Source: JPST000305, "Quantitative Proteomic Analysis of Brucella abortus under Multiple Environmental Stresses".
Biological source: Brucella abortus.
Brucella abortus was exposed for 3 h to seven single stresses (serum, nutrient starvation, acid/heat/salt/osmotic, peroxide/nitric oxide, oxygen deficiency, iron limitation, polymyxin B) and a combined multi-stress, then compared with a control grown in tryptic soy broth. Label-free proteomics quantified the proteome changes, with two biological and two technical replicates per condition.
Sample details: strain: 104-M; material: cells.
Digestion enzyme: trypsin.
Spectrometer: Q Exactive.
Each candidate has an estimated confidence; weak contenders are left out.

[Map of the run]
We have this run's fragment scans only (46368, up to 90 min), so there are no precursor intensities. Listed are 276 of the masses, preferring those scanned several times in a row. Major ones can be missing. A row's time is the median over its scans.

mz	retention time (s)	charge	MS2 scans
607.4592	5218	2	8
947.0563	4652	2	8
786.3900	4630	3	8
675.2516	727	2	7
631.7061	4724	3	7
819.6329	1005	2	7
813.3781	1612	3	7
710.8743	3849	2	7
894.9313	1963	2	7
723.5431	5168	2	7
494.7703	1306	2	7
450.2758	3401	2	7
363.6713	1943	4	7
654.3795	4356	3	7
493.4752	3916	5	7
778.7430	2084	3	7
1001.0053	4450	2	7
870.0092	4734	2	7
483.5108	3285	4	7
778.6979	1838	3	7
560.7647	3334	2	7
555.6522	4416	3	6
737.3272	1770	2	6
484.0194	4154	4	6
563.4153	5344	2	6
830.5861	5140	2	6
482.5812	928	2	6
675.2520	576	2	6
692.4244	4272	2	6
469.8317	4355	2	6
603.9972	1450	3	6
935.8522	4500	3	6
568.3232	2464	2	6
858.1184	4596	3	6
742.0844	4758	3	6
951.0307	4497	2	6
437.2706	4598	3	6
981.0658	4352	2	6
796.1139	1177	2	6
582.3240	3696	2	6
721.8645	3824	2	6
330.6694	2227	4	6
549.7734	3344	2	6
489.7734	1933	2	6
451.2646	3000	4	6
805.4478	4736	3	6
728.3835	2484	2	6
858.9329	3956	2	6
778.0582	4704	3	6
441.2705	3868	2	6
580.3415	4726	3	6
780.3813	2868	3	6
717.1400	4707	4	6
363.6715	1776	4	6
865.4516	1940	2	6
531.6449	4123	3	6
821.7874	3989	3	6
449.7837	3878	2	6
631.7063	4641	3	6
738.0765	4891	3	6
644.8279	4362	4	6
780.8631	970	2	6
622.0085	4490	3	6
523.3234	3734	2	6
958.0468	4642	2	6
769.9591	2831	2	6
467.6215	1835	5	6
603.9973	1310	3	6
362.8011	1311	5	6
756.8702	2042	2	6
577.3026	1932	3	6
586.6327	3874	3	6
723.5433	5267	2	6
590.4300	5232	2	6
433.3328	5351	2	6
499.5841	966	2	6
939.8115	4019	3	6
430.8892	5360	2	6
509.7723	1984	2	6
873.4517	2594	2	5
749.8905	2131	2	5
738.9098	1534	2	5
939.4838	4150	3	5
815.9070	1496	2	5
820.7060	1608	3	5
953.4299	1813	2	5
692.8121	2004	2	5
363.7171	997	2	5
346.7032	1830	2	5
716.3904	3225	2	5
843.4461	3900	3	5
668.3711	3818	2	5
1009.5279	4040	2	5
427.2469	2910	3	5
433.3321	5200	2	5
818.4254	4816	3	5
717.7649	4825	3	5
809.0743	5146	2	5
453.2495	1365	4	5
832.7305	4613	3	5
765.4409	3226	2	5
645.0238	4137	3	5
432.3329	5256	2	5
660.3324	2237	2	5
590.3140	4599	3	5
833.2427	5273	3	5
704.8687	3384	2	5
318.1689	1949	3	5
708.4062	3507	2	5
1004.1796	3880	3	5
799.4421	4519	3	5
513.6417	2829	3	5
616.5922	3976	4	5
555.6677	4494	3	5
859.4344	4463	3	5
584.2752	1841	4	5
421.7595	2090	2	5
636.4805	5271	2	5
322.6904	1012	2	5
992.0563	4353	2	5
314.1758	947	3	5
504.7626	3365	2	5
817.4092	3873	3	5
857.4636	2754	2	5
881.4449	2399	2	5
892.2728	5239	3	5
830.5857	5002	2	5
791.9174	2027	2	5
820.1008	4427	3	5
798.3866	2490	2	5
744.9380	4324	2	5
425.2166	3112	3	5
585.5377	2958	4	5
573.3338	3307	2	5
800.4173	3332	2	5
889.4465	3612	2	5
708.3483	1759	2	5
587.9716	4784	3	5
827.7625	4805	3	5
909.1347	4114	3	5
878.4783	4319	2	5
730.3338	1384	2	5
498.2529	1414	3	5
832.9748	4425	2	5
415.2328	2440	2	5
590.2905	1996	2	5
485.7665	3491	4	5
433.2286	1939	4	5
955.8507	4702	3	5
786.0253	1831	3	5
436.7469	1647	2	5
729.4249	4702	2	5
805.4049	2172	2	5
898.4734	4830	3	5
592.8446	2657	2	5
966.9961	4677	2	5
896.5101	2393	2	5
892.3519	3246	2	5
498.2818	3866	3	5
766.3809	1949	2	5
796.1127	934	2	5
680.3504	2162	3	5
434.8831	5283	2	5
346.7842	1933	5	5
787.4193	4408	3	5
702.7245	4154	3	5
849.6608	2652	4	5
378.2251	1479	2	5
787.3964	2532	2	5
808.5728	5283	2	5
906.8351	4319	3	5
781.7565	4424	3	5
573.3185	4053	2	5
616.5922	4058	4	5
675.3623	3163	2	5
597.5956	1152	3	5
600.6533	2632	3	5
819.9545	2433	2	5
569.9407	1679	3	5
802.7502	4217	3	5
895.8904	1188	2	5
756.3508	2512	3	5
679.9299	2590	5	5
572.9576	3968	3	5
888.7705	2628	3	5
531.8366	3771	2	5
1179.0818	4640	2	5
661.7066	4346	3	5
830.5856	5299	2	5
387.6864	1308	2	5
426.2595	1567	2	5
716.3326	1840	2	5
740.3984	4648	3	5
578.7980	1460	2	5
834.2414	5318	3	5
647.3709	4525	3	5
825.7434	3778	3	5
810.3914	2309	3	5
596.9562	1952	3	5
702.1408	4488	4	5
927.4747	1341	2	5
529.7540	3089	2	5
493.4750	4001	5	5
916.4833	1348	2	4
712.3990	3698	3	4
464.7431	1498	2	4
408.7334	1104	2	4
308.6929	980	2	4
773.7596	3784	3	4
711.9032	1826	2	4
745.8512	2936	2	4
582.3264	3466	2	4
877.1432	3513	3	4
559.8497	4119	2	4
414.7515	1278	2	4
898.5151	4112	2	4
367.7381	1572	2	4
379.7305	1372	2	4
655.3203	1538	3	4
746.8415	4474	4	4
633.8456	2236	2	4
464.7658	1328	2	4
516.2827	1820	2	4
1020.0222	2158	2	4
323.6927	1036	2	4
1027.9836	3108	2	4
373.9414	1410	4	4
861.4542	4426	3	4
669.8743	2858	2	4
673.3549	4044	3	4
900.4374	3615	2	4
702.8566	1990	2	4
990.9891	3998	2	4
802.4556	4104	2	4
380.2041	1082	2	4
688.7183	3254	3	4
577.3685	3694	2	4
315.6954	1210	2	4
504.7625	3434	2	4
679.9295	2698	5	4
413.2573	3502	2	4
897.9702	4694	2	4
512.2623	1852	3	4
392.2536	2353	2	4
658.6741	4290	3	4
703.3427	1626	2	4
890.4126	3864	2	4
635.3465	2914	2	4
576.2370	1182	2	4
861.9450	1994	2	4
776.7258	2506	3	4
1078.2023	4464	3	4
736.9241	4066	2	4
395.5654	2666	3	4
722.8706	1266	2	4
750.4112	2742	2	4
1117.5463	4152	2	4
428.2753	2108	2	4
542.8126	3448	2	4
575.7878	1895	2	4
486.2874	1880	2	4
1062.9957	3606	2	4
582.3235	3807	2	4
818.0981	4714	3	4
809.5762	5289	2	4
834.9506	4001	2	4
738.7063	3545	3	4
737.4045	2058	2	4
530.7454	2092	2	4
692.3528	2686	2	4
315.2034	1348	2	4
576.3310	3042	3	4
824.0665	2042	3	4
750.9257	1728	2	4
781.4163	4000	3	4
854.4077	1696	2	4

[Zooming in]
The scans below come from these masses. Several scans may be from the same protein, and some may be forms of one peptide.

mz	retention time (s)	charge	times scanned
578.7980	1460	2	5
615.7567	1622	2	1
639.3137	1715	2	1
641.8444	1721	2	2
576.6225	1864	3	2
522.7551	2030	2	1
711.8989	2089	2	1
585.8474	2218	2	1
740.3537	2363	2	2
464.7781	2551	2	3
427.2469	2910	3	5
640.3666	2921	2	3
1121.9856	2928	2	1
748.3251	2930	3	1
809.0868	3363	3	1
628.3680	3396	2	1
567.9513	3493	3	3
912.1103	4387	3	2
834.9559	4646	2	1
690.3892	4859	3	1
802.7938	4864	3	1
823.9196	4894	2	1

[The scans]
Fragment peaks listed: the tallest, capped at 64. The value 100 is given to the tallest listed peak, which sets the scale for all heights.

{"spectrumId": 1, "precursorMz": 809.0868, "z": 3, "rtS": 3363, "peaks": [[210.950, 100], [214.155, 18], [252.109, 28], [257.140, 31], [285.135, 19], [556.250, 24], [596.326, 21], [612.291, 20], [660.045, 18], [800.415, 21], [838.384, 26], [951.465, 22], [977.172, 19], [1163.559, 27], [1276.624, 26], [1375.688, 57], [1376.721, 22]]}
Candidates:
1. HFGVDPANVLVIEDSVHGVHGAR [0.90]
Interpreted peaks: a2 = 257.140; b2 = 285.135; b5 = 556.250; y6 = 596.326; b8 = 838.384; y11 = 1163.559

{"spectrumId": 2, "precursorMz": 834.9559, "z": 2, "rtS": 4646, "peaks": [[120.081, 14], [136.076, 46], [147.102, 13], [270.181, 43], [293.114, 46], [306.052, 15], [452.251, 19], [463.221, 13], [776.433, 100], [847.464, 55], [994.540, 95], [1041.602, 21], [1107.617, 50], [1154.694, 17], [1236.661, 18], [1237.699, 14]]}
Candidates:
1. VGLYELFAPNIFSAK [0.99]
Interpreted peaks: imm. F = 120.081; imm. Y = 136.076; b3 = 270.181; int YE = 293.114; y4 = 452.251; int GLYE = 463.221; y7 = 776.433; y8 = 847.464; y9 = 994.540; y10 = 1107.617; y11 = 1236.661

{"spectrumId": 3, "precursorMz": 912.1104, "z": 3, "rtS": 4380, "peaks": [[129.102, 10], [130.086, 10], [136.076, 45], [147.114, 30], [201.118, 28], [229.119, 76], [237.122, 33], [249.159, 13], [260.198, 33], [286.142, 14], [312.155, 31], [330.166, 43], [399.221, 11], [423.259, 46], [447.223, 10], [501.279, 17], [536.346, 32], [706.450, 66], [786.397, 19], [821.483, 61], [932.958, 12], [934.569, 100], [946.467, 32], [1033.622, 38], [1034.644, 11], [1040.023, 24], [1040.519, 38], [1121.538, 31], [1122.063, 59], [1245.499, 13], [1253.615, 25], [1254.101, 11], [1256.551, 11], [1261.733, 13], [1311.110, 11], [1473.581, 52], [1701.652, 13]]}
Candidates:
1. IDTYYVDRDDC[Carbamidomethyl]GPMVLDGLLYIK [0.99]
Interpreted peaks: y1-18 = 129.102; y1-17 = 130.086; imm. Y = 136.076; y1 = 147.114; b2 = 229.119; y2 = 260.198; int LDG = 286.142; b3-18 = 312.155; b3 = 330.166; y3 = 423.259; y4 = 536.346; y6 = 706.450; y7 = 821.483; y16^2 = 932.958; y8 = 934.569; y9 = 1033.622; y18^2 = 1040.023; y18^2 13C = 1040.519; y19^2 = 1121.538; y21^2 = 1253.615; b10 = 1256.551; y11 = 1261.733; y22^2 = 1311.110; b12 = 1473.581

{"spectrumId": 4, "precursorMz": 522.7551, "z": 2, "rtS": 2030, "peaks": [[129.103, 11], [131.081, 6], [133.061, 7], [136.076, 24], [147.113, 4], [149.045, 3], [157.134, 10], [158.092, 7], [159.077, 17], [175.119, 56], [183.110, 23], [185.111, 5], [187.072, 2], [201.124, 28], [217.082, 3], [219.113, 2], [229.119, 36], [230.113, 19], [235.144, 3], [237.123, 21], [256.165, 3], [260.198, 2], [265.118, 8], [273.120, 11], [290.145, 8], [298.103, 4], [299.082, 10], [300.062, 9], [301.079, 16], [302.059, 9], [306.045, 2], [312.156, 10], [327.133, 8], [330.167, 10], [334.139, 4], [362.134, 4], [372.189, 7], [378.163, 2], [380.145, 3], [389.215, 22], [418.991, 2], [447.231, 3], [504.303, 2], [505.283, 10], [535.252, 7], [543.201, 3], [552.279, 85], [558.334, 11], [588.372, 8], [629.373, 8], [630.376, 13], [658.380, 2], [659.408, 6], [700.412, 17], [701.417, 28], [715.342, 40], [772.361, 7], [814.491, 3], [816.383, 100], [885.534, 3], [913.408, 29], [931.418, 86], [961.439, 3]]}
Candidates:
1. IDTYYVDR [0.99]
Interpreted peaks: imm. Y = 136.076; y1-17 = 158.092; y1 = 175.119; a2 = 201.124; int DT = 217.082; b2 = 229.119; int TY-28 = 237.123; int TY = 265.118; y2-17 = 273.120; y2 = 290.145; b3-18 = 312.156; int YY = 327.133; b3 = 330.167; int DTY-18 = 362.134; y3-17 = 372.189; int DTY = 380.145; y3 = 389.215; y4-17 = 535.252; y4 = 552.279; y5 = 715.342; y6 = 816.383; y7-18 = 913.408; y7 = 931.418

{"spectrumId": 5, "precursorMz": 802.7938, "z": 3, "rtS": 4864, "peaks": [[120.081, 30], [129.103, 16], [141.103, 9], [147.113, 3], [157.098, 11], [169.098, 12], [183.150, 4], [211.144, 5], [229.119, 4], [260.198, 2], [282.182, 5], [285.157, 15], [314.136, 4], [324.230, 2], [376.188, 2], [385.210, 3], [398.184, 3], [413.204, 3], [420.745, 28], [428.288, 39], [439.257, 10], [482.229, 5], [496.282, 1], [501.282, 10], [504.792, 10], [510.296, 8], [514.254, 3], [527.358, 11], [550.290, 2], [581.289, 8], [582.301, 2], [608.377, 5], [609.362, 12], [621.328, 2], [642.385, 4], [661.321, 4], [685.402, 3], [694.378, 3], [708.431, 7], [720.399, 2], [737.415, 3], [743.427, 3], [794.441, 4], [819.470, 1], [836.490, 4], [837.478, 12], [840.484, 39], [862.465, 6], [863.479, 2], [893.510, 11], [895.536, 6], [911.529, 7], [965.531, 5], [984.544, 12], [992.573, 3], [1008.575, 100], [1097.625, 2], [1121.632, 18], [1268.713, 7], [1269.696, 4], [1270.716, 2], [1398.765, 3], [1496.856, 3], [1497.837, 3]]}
Candidates: unknown

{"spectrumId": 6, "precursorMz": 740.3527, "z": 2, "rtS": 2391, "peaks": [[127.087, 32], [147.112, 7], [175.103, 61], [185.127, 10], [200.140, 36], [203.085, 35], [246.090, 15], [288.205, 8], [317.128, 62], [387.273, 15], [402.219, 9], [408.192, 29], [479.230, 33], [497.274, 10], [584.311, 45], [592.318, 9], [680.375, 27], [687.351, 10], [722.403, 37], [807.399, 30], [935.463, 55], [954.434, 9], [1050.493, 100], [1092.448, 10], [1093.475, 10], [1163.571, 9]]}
Candidates:
1. AMNIDGANTLAC[Carbamidomethyl]TK [0.99]
Interpreted peaks: y1 = 147.112; int LA = 185.127; b2 = 203.085; int MN = 246.090; b3 = 317.128; y3 = 408.192; y4 = 479.230; y5 = 592.318; y7 = 807.399; y9 = 935.463; y10 = 1050.493; y11 = 1163.571

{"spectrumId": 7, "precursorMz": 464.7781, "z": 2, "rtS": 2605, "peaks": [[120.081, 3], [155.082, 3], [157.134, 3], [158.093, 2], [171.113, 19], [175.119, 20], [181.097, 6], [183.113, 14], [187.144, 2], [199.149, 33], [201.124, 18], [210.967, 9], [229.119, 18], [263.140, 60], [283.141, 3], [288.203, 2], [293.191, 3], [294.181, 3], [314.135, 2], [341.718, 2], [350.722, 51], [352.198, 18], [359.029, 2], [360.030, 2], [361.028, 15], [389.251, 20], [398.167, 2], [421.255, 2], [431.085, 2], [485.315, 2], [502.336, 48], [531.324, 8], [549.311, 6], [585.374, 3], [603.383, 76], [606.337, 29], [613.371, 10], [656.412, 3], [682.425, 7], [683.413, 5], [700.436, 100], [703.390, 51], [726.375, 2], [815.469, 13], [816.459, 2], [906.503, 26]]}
Candidates:
1. IDPTLTLR [0.99]
Interpreted peaks: y1-17 = 158.093; y1 = 175.119; a2 = 201.124; b2 = 229.119; y2 = 288.203; y5-18^2 = 293.191; int DPT = 314.135; y6-18^2 = 341.718; y6^2 = 350.722; y3 = 389.251; y4 = 502.336; y5-18 = 585.374; y5 = 603.383; y6-18 = 682.425; y6-17 = 683.413; y6 = 700.436; y7 = 815.469
Likely also present: LIPGQFVR (2+), giving y3 = 421.255; y4 = 549.311; y5 = 606.337; y6 = 703.390

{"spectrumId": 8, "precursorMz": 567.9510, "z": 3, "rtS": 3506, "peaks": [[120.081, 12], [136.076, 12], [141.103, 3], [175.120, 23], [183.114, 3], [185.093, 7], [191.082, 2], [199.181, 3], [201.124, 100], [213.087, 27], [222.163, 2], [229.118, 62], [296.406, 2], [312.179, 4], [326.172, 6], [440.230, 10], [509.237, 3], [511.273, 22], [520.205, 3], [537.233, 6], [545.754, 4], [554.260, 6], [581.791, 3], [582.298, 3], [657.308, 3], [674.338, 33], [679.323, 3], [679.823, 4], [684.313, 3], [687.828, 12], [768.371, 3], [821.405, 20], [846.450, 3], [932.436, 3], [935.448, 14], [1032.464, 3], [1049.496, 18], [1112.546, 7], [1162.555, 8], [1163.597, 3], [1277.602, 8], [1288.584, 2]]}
Candidates:
1. DLVPDLNNFYAQHR [0.99]
Interpreted peaks: imm. F = 120.081; imm. Y = 136.076; y1 = 175.120; int PD-28 = 185.093; a2 = 201.124; int PD = 213.087; b2 = 229.118; y2 = 312.179; int PDL = 326.172; y3 = 440.230; y4 = 511.273; int PDLNN = 554.260; y9^2 = 581.791; y9^2 13C = 582.298; y5-17 = 657.308; y5 = 674.338; y11-17^2 = 679.323; y11-17^2 13C = 679.823; y11^2 = 687.828; y6 = 821.405; y7 = 935.448; y8-17 = 1032.464; y8 = 1049.496; y10 = 1277.602

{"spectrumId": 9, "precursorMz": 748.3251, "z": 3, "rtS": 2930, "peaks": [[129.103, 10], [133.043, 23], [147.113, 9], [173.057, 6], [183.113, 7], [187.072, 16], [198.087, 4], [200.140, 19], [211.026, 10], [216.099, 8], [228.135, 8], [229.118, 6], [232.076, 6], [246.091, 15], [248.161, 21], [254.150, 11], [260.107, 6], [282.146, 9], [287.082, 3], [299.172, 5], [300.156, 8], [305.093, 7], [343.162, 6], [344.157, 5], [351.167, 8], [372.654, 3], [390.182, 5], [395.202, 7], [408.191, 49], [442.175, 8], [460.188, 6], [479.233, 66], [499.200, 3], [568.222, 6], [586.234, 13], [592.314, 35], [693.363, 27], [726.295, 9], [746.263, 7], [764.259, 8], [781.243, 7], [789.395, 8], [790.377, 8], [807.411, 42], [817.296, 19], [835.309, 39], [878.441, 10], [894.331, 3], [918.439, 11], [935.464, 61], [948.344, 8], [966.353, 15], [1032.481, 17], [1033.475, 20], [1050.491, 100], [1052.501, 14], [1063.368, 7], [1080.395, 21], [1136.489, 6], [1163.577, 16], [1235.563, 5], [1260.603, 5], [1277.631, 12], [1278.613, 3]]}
Against scan 6, this peptide measures about 763.26 Da heavier. Shared peaks include scan 6's y1, y3, y4, y5, y7, y9, y10 and y11. Shifted by that mass: scan 6's b2 to 966.353 (b9 here), b3 to 1080.395 (b10 here).
Candidates:
1. EGIC[Carbamidomethyl]GSC[Carbamidomethyl]AMNIDGANTLAC[Carbamidomethyl]TK [0.99]
Interpreted peaks: y1-18 = 129.103; imm. C(cam) = 133.043; y1 = 147.113; int DG = 173.057; b2 = 187.072; int NT-18 = 198.087; int NI-28 = 200.140; int NT = 216.099; int NI = 228.135; int ID = 229.118; int C[Carbamidomethyl]A = 232.076; int MN = 246.091; y2 = 248.161; b3-18 = 282.146; int C[Carbamidomethyl]GS-18 = 287.082; b3 = 300.156; int C[Carbamidomethyl]GS = 305.093; int NID = 343.162; int GANT = 344.157; y3-18 = 390.182; y7-18^2 = 395.202; y3 = 408.191; b4-18 = 442.175; b4 = 460.188; y4 = 479.233; b5-18 = 499.200; b6-18 = 586.234; y5 = 592.314; y6 = 693.363; b7-18 = 746.263; y7-18 = 789.395; y7-17 = 790.377; y7 = 807.411; b8-18 = 817.296; b8 = 835.309; y8 = 878.441; y9-17 = 918.439; y9 = 935.464; b9-18 = 948.344; b9 = 966.353; y10-18 = 1032.481; y10-17 = 1033.475; y10 = 1050.491; b10-17 = 1063.368; b10 = 1080.395; y11 = 1163.577; y12-17 = 1260.603; y12 = 1277.631

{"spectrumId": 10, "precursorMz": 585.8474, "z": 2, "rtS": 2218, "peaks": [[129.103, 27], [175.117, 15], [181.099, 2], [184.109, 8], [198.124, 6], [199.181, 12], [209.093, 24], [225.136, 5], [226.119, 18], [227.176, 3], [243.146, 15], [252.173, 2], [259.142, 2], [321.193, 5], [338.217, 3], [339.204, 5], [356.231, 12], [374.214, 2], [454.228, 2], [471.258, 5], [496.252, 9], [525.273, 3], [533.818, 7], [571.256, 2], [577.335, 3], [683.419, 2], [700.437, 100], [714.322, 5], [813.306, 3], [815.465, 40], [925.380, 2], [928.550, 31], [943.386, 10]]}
Compared with scan 7, the neutral mass is about 242.14 Da heavier. Recurring here: that scan's y1, y6 and y7. Moved by the same mass: scan 7's b2 to 471.258 (b4 here).
Candidates:
1. NKIDPTLTLR [0.90]
Interpreted peaks: y1 = 175.117; b2-18 = 225.136; b2-17 = 226.119; b2 = 243.146; b3-18 = 338.217; b3-17 = 339.204; b3 = 356.231; b4-17 = 454.228; b4 = 471.258; parent-17^2 = 577.335; y6 = 700.437; y7 = 815.465; y8 = 928.550

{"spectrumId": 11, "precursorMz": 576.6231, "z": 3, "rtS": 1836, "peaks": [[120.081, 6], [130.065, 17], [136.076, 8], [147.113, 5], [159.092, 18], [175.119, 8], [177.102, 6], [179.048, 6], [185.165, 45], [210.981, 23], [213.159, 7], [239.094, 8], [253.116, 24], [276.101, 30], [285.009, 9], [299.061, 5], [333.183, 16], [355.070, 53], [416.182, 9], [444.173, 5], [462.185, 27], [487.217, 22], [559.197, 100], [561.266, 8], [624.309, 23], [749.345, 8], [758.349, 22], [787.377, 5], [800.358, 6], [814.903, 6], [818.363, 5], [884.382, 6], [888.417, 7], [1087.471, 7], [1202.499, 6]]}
Candidates:
1. VIGFTGGAHTYPGHADK [0.90]
Interpreted peaks: imm. F = 120.081; imm. Y = 136.076; y1 = 147.113; a2 = 185.165; b2 = 213.159; y3 = 333.183; y6 = 624.309; y15-18^2 = 749.345; y15^2 = 758.349; y7 = 787.377; y16^2 = 814.903; y8 = 888.417

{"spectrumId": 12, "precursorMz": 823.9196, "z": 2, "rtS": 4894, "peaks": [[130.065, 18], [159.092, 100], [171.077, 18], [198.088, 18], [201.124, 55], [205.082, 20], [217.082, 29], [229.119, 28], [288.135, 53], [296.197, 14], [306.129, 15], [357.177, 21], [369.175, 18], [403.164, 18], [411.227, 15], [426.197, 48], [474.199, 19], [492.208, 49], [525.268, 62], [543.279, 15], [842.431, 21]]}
Candidates:
1. DLQSVIDALSIWTDA [0.99]
Interpreted peaks: imm. W = 159.092; a2 = 201.124; y2 = 205.082; int TD = 217.082; b2 = 229.119; int WT = 288.135; y3 = 306.129; b3 = 357.177; int WTD = 403.164; b4-18 = 426.197; y4-18 = 474.199; y4 = 492.208; b5-18 = 525.268; b5 = 543.279; b8 = 842.431

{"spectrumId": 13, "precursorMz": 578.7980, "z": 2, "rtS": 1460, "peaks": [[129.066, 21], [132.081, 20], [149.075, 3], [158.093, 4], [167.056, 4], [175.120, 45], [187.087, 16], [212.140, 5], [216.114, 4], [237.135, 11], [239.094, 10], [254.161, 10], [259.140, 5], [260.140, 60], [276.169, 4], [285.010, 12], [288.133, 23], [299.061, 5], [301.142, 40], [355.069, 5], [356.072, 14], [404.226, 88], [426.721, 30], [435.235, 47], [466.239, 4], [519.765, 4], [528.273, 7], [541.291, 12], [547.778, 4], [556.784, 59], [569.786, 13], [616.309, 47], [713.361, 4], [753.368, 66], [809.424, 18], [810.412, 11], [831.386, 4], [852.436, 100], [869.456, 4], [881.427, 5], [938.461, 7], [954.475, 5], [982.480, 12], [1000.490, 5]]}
Candidates:
1. TWPRPDGATR [0.99]
Interpreted peaks: int GA = 129.066; y1-17 = 158.093; y1 = 175.120; int PR = 254.161; y2-17 = 259.140; a2 = 260.140; y2 = 276.169; b2 = 288.133; y4 = 404.226; y8-17^2 = 426.721; y8^2 = 435.235; int PRPD = 466.239; y9-17^2 = 519.765; y9^2 = 528.273; b4 = 541.291; parent-18^2 = 569.786; y6 = 616.309; b6 = 753.368; y8-17 = 852.436; y8 = 869.456; b8 = 881.427; a9 = 954.475; b9 = 982.480

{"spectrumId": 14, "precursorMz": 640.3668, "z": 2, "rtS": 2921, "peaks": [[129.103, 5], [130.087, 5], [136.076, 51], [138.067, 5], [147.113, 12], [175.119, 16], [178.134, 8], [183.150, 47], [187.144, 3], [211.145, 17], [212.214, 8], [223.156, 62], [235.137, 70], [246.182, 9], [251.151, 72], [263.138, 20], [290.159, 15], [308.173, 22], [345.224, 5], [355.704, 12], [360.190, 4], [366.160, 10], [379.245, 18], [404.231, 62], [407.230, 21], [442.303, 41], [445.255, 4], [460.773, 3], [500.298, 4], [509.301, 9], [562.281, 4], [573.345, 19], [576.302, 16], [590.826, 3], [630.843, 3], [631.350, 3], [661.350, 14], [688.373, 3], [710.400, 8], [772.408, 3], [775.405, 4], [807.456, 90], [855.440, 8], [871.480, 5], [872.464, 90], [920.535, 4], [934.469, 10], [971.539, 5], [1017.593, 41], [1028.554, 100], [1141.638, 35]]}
Candidates:
1. VYPLPHMPVVK [0.99]
Interpreted peaks: y1-18 = 129.103; y1-17 = 130.087; imm. Y = 136.076; y1 = 147.113; y2 = 246.182; b2 = 263.138; y6^2 = 355.704; b3 = 360.190; int PHM = 366.160; y7^2 = 404.231; y4 = 442.303; int PLPH = 445.255; y8^2 = 460.773; y9^2 = 509.301; int PHMPV = 562.281; y5 = 573.345; y10^2 = 590.826; int PHMPVV = 661.350; y6 = 710.400; y7 = 807.456; y8 = 920.535; y9 = 1017.593

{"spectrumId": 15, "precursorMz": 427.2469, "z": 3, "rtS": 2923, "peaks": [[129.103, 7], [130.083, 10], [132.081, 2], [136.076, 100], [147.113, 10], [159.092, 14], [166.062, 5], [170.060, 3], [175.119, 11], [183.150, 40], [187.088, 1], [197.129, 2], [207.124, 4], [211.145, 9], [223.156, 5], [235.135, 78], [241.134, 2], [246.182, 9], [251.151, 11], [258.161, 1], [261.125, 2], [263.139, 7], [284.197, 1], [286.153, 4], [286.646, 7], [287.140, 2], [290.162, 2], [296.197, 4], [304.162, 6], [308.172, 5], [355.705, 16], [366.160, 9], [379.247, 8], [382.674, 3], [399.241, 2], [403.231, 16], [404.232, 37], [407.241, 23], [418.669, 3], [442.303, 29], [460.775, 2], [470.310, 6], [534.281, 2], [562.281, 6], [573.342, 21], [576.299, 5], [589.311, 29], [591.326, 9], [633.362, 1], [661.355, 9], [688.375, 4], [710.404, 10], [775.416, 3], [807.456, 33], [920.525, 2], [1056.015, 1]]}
Same neutral mass as scan 14, at another charge and at about the same time. Recurring here: that scan's y2, y4, y5, y6, y6^2, y7, y7^2 and y8^2.
Candidates:
1. VYPLPHMPVVK [0.99]
Interpreted peaks: y1-18 = 129.103; imm. Y = 136.076; y1 = 147.113; int PL-28 = 183.150; int PV = 197.129; int PL = 211.145; y2 = 246.182; int YP = 261.125; b2 = 263.139; int PVV = 296.197; y6^2 = 355.705; int PHM = 366.160; y7^2 = 404.232; y4 = 442.303; y8^2 = 460.775; int PHMPV = 562.281; y5 = 573.342; int PLPHM = 576.299; int PHMPVV = 661.355; y6 = 710.404; y7 = 807.456

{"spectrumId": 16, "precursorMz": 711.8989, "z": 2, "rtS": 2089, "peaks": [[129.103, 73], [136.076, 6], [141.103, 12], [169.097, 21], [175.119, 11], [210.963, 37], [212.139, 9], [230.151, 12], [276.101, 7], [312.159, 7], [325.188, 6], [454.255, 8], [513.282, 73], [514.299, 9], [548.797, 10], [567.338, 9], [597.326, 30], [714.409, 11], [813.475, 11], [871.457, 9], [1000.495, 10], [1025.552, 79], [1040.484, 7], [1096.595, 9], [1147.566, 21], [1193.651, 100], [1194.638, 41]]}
Candidates:
1. TKPAPDVFLHAAR [0.99]
Interpreted peaks: int PA-28 = 141.103; int PA = 169.097; y1 = 175.119; b2-18 = 212.139; b2 = 230.151; int PDV = 312.159; y4 = 454.255; y9^2 = 513.282; y10^2 = 548.797; y5 = 567.338; y11^2 = 597.326; y6 = 714.409; y7 = 813.475; y9 = 1025.552; y10 = 1096.595; y11 = 1193.651

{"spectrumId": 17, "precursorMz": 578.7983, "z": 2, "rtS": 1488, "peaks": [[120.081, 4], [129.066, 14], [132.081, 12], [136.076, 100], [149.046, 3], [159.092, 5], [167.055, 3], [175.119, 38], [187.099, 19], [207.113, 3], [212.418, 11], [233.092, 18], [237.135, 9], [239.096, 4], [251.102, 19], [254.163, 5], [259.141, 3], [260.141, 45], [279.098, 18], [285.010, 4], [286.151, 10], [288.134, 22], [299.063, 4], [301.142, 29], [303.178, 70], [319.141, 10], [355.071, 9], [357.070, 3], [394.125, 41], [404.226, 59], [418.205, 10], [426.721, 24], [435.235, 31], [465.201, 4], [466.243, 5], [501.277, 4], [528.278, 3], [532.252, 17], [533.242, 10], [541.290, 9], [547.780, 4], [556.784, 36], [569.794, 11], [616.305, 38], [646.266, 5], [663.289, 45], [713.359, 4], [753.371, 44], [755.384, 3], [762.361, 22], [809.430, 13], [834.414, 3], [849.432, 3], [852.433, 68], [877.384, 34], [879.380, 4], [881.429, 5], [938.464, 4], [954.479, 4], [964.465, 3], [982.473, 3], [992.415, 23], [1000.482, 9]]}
The same precursor as scan 13 and at about the same time. Shared peaks include scan 13's b6, b8, b9, y1, y4, y6, y8^2 and y9^2.
Candidates:
1. TWPRPDGATR [0.99]
Interpreted peaks: imm. W = 159.092; y1 = 175.119; y2-17 = 259.141; a2 = 260.141; b2 = 288.134; y4 = 404.226; y8-17^2 = 426.721; y8^2 = 435.235; int PRPD = 466.243; y9^2 = 528.278; b4 = 541.290; parent-18^2 = 569.794; y6 = 616.305; b6 = 753.371; y7-17 = 755.384; y8-17 = 852.433; b8 = 881.429; a9 = 954.479; b9-18 = 964.465; b9 = 982.473
Likely also present: YDDVMNDQR (2+), giving b2 = 279.098; y2 = 303.178; b3 = 394.125; y3 = 418.205; y4 = 532.252; y5 = 663.289; y6 = 762.361; y7 = 877.384; y8 = 992.415

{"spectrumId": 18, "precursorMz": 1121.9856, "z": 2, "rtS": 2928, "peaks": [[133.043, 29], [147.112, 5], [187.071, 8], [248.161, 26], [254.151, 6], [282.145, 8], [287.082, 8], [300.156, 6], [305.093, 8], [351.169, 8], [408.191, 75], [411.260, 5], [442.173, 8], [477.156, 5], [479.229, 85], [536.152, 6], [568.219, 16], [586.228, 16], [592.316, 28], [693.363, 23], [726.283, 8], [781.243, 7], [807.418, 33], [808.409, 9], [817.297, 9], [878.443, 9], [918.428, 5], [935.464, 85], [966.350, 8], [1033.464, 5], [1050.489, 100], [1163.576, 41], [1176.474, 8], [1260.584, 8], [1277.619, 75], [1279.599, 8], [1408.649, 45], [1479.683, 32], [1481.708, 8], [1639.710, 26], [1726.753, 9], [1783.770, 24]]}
Same neutral mass as scan 9, at another charge and at about the same time. The peaks in common include scan 9's y4, y5, y6, y8, y9, y10, y11 and y12.
Candidates:
1. EGIC[Carbamidomethyl]GSC[Carbamidomethyl]AMNIDGANTLAC[Carbamidomethyl]TK [0.99]
Interpreted peaks: imm. C(cam) = 133.043; y1 = 147.112; b2 = 187.071; y2 = 248.161; b3-18 = 282.145; int C[Carbamidomethyl]GS-18 = 287.082; b3 = 300.156; int C[Carbamidomethyl]GS = 305.093; y3 = 408.191; b4-18 = 442.173; int C[Carbamidomethyl]AMN = 477.156; y4 = 479.229; b6-18 = 586.228; y5 = 592.316; y6 = 693.363; b8-18 = 817.297; y8 = 878.443; y9-17 = 918.428; y9 = 935.464; b9 = 966.350; y10-17 = 1033.464; y10 = 1050.489; y11 = 1163.576; y12-17 = 1260.584; y12 = 1277.619; y13 = 1408.649; y14 = 1479.683; y15 = 1639.710; y16 = 1726.753; y17 = 1783.770

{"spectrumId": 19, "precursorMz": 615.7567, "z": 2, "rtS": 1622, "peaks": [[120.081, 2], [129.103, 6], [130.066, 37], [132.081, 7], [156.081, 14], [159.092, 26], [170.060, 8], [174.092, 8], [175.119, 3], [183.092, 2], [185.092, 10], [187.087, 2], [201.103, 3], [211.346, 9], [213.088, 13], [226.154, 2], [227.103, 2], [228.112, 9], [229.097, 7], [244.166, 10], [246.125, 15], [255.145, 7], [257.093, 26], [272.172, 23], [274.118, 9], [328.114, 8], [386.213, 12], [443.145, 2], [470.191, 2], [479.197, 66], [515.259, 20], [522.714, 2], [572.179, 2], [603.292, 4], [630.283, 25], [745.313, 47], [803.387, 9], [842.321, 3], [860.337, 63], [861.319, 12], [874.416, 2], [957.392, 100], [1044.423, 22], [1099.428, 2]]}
Candidates:
1. WSPDDDENPR [0.99]
Interpreted peaks: imm. W = 159.092; y1 = 175.119; int SP = 185.092; int PD = 213.088; a2 = 246.125; y2-17 = 255.145; y2 = 272.172; b2 = 274.118; int PDD = 328.114; y3 = 386.213; y8-18^2 = 470.191; y8^2 = 479.197; y4 = 515.259; y9^2 = 522.714; int PDDDE = 572.179; y5 = 630.283; y6 = 745.313; y7-18 = 842.321; y7 = 860.337; y8 = 957.392; y9 = 1044.423

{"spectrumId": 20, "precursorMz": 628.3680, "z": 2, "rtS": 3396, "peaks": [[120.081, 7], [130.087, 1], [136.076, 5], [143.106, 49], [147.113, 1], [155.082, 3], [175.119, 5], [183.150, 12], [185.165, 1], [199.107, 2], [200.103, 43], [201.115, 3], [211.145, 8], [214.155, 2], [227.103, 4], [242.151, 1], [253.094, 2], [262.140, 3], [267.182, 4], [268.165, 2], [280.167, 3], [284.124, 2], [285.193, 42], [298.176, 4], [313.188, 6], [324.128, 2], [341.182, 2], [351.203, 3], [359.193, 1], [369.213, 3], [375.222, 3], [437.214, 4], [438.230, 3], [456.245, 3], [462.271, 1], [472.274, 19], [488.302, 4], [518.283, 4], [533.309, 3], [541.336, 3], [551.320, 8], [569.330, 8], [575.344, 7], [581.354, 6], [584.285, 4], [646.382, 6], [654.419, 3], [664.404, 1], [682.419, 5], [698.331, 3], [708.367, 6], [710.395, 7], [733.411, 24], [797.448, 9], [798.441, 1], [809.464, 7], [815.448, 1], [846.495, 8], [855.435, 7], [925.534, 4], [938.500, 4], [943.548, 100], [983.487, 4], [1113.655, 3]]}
Candidates:
1. AAGIPLSASLLDK [0.99]
Interpreted peaks: y1-17 = 130.087; y1 = 147.113; int IP-28 = 183.150; b3 = 200.103; int IP = 211.145; int AGI = 242.151; y2 = 262.140; int GIP = 268.165; int PLS-18 = 280.167; a4 = 285.193; int PLS = 298.176; b4 = 313.188; int LSAS = 359.193; int PLSA = 369.213; y3 = 375.222; int PLSAS = 456.245; y9^2 = 472.274; int PLSASL = 569.330; y5 = 575.344; y6 = 646.382; y7 = 733.411; y8 = 846.495; y9-18 = 925.534; y9 = 943.548; y11 = 1113.655
Likely also present: HDALFNTTQFGYIAER (3+), giving y1 = 175.119; b2 = 253.094; b4 = 437.214; b5 = 584.285; b6 = 698.331; y6 = 708.367; y7 = 855.435

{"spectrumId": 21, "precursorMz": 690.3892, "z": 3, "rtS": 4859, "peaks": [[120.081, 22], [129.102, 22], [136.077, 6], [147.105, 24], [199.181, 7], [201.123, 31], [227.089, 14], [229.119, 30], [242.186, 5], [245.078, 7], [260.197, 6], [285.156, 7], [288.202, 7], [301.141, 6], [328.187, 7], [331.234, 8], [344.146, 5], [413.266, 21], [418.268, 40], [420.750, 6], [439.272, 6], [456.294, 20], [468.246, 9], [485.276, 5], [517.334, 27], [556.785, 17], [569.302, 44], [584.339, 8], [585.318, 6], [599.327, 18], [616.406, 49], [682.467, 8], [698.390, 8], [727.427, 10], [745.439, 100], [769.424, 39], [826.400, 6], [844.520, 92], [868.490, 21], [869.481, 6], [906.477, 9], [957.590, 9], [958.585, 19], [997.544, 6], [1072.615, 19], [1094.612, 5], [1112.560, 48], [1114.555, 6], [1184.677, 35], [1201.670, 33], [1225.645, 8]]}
Candidates:
1. LKNEVNAVEDIVEVVSALK [0.99]
Interpreted peaks: y1-18 = 129.102; y4-17^2 = 201.123; int EV = 229.119; b2 = 242.186; int ED = 245.078; y2 = 260.197; int VNA = 285.156; int DIV = 328.187; y3 = 331.234; int VED = 344.146; y4 = 418.268; b4-17 = 468.246; b4 = 485.276; y5 = 517.334; b10^2 = 556.785; b5 = 584.339; y6 = 616.406; b6 = 698.390; y7-18 = 727.427; y7 = 745.439; b7 = 769.424; y8 = 844.520; b8 = 868.490; y9 = 957.590; b9 = 997.544; y10 = 1072.615; b10 = 1112.560; y11 = 1201.670; b11 = 1225.645

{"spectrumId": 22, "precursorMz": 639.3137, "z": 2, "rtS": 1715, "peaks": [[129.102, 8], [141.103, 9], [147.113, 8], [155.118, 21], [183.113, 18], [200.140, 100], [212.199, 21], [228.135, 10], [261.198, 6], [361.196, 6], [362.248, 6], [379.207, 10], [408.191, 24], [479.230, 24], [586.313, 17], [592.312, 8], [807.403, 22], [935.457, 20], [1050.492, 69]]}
Relative to scan 6, the neutral mass is about 202.08 Da lighter. Shared peaks include scan 6's y1, y3, y4, y5, y7, y9 and y10.
Candidates:
1. NIDGANTLAC[Carbamidomethyl]TK [0.99]
Interpreted peaks: y1-18 = 129.102; y1 = 147.113; a2 = 200.140; b2 = 228.135; y3 = 408.191; y4 = 479.230; y5 = 592.312; y7 = 807.403; y9 = 935.457; y10 = 1050.492

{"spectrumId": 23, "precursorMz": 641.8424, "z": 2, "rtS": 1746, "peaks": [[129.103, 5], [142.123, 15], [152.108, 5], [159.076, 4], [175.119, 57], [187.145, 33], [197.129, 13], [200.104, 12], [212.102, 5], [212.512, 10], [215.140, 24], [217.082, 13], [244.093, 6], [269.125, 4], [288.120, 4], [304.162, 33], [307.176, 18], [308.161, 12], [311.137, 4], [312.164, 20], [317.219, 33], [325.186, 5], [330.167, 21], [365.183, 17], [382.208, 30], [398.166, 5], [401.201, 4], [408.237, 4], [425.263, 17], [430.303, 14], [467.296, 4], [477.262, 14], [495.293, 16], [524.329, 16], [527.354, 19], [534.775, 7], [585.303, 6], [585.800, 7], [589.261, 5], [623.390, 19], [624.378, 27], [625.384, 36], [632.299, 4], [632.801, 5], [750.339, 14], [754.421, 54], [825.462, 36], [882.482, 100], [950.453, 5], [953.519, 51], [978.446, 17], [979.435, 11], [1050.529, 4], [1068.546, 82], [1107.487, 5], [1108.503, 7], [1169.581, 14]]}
Candidates:
1. LTDAGAETVIHR [0.99]
Interpreted peaks: y1 = 175.119; a2 = 187.145; b2-18 = 197.129; int AGA = 200.104; b2 = 215.140; int TD = 217.082; int DAG = 244.093; int TDA = 288.120; b3 = 330.167; b4 = 401.201; y3-17 = 408.237; y3 = 425.263; y9^2 = 477.262; y4 = 524.329; y10^2 = 534.775; y11^2 = 585.303; y11^2 13C = 585.800; y5 = 625.384; y6 = 754.421; y7 = 825.462; y8 = 882.482; y9 = 953.519; y10-18 = 1050.529; y10 = 1068.546; y11 = 1169.581

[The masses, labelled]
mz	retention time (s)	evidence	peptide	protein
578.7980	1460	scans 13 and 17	TWPRPDGATR	sdhB
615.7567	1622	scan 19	WSPDDDENPR	sdhB
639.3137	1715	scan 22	NIDGANTLAC[Carbamidomethyl]TK	sdhB
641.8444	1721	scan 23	LTDAGAETVIHR	Hydrolase, haloacid dehalogenase-like family (Q57EN2)
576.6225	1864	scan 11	VIGFTGGAHTYPGHADK	Hydrolase, haloacid dehalogenase-like family (Q57EN2)
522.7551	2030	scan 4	IDTYYVDR	sdhB
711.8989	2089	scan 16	TKPAPDVFLHAAR	Hydrolase, haloacid dehalogenase-like family (Q57EN2)
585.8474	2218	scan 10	NKIDPTLTLR	sdhB
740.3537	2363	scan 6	AMNIDGANTLAC[Carbamidomethyl]TK	sdhB
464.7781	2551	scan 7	IDPTLTLR	sdhB
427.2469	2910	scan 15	VYPLPHMPVVK	sdhB
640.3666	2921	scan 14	VYPLPHMPVVK	sdhB
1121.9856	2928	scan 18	EGIC[Carbamidomethyl]GSC[Carbamidomethyl]AMNIDGANTLAC[Carbamidomethyl]TK	sdhB
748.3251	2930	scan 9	EGIC[Carbamidomethyl]GSC[Carbamidomethyl]AMNIDGANTLAC[Carbamidomethyl]TK	sdhB
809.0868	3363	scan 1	HFGVDPANVLVIEDSVHGVHGAR	Hydrolase, haloacid dehalogenase-like family (Q57EN2)
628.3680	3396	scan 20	AAGIPLSASLLDK	Hydrolase, haloacid dehalogenase-like family (Q57EN2)
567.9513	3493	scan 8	DLVPDLNNFYAQHR	sdhB
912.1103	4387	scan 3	IDTYYVDRDDC[Carbamidomethyl]GPMVLDGLLYIK	sdhB
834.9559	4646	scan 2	VGLYELFAPNIFSAK	Hydrolase, haloacid dehalogenase-like family (Q57EN2)
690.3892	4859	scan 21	LKNEVNAVEDIVEVVSALK	Hydrolase, haloacid dehalogenase-like family (Q57EN2)
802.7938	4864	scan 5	no label	-
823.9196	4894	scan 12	DLQSVIDALSIWTDA	Hydrolase, haloacid dehalogenase-like family (Q57EN2)

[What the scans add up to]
- Scans 1, 2, 11, 12, 16, 20, 21 and 23: 8 peptides of Hydrolase, haloacid dehalogenase-like family (BruAb1_0511, Q57EN2). These scans cover residues 61-73, 82-100, 121-135, 142-177, 183-211 and 214-228 of its 228 residues.
- Scans 3, 4, 6, 7, 8, 9, 10, 13, 14, 15, 17, 18, 19 and 22: 11 peptides of Succinate dehydrogenase iron-sulfur subunit (sdhB, Q57AZ5). These scans cover residues 17-26, 35-77, 82-102 and 113-137 of its 259 residues.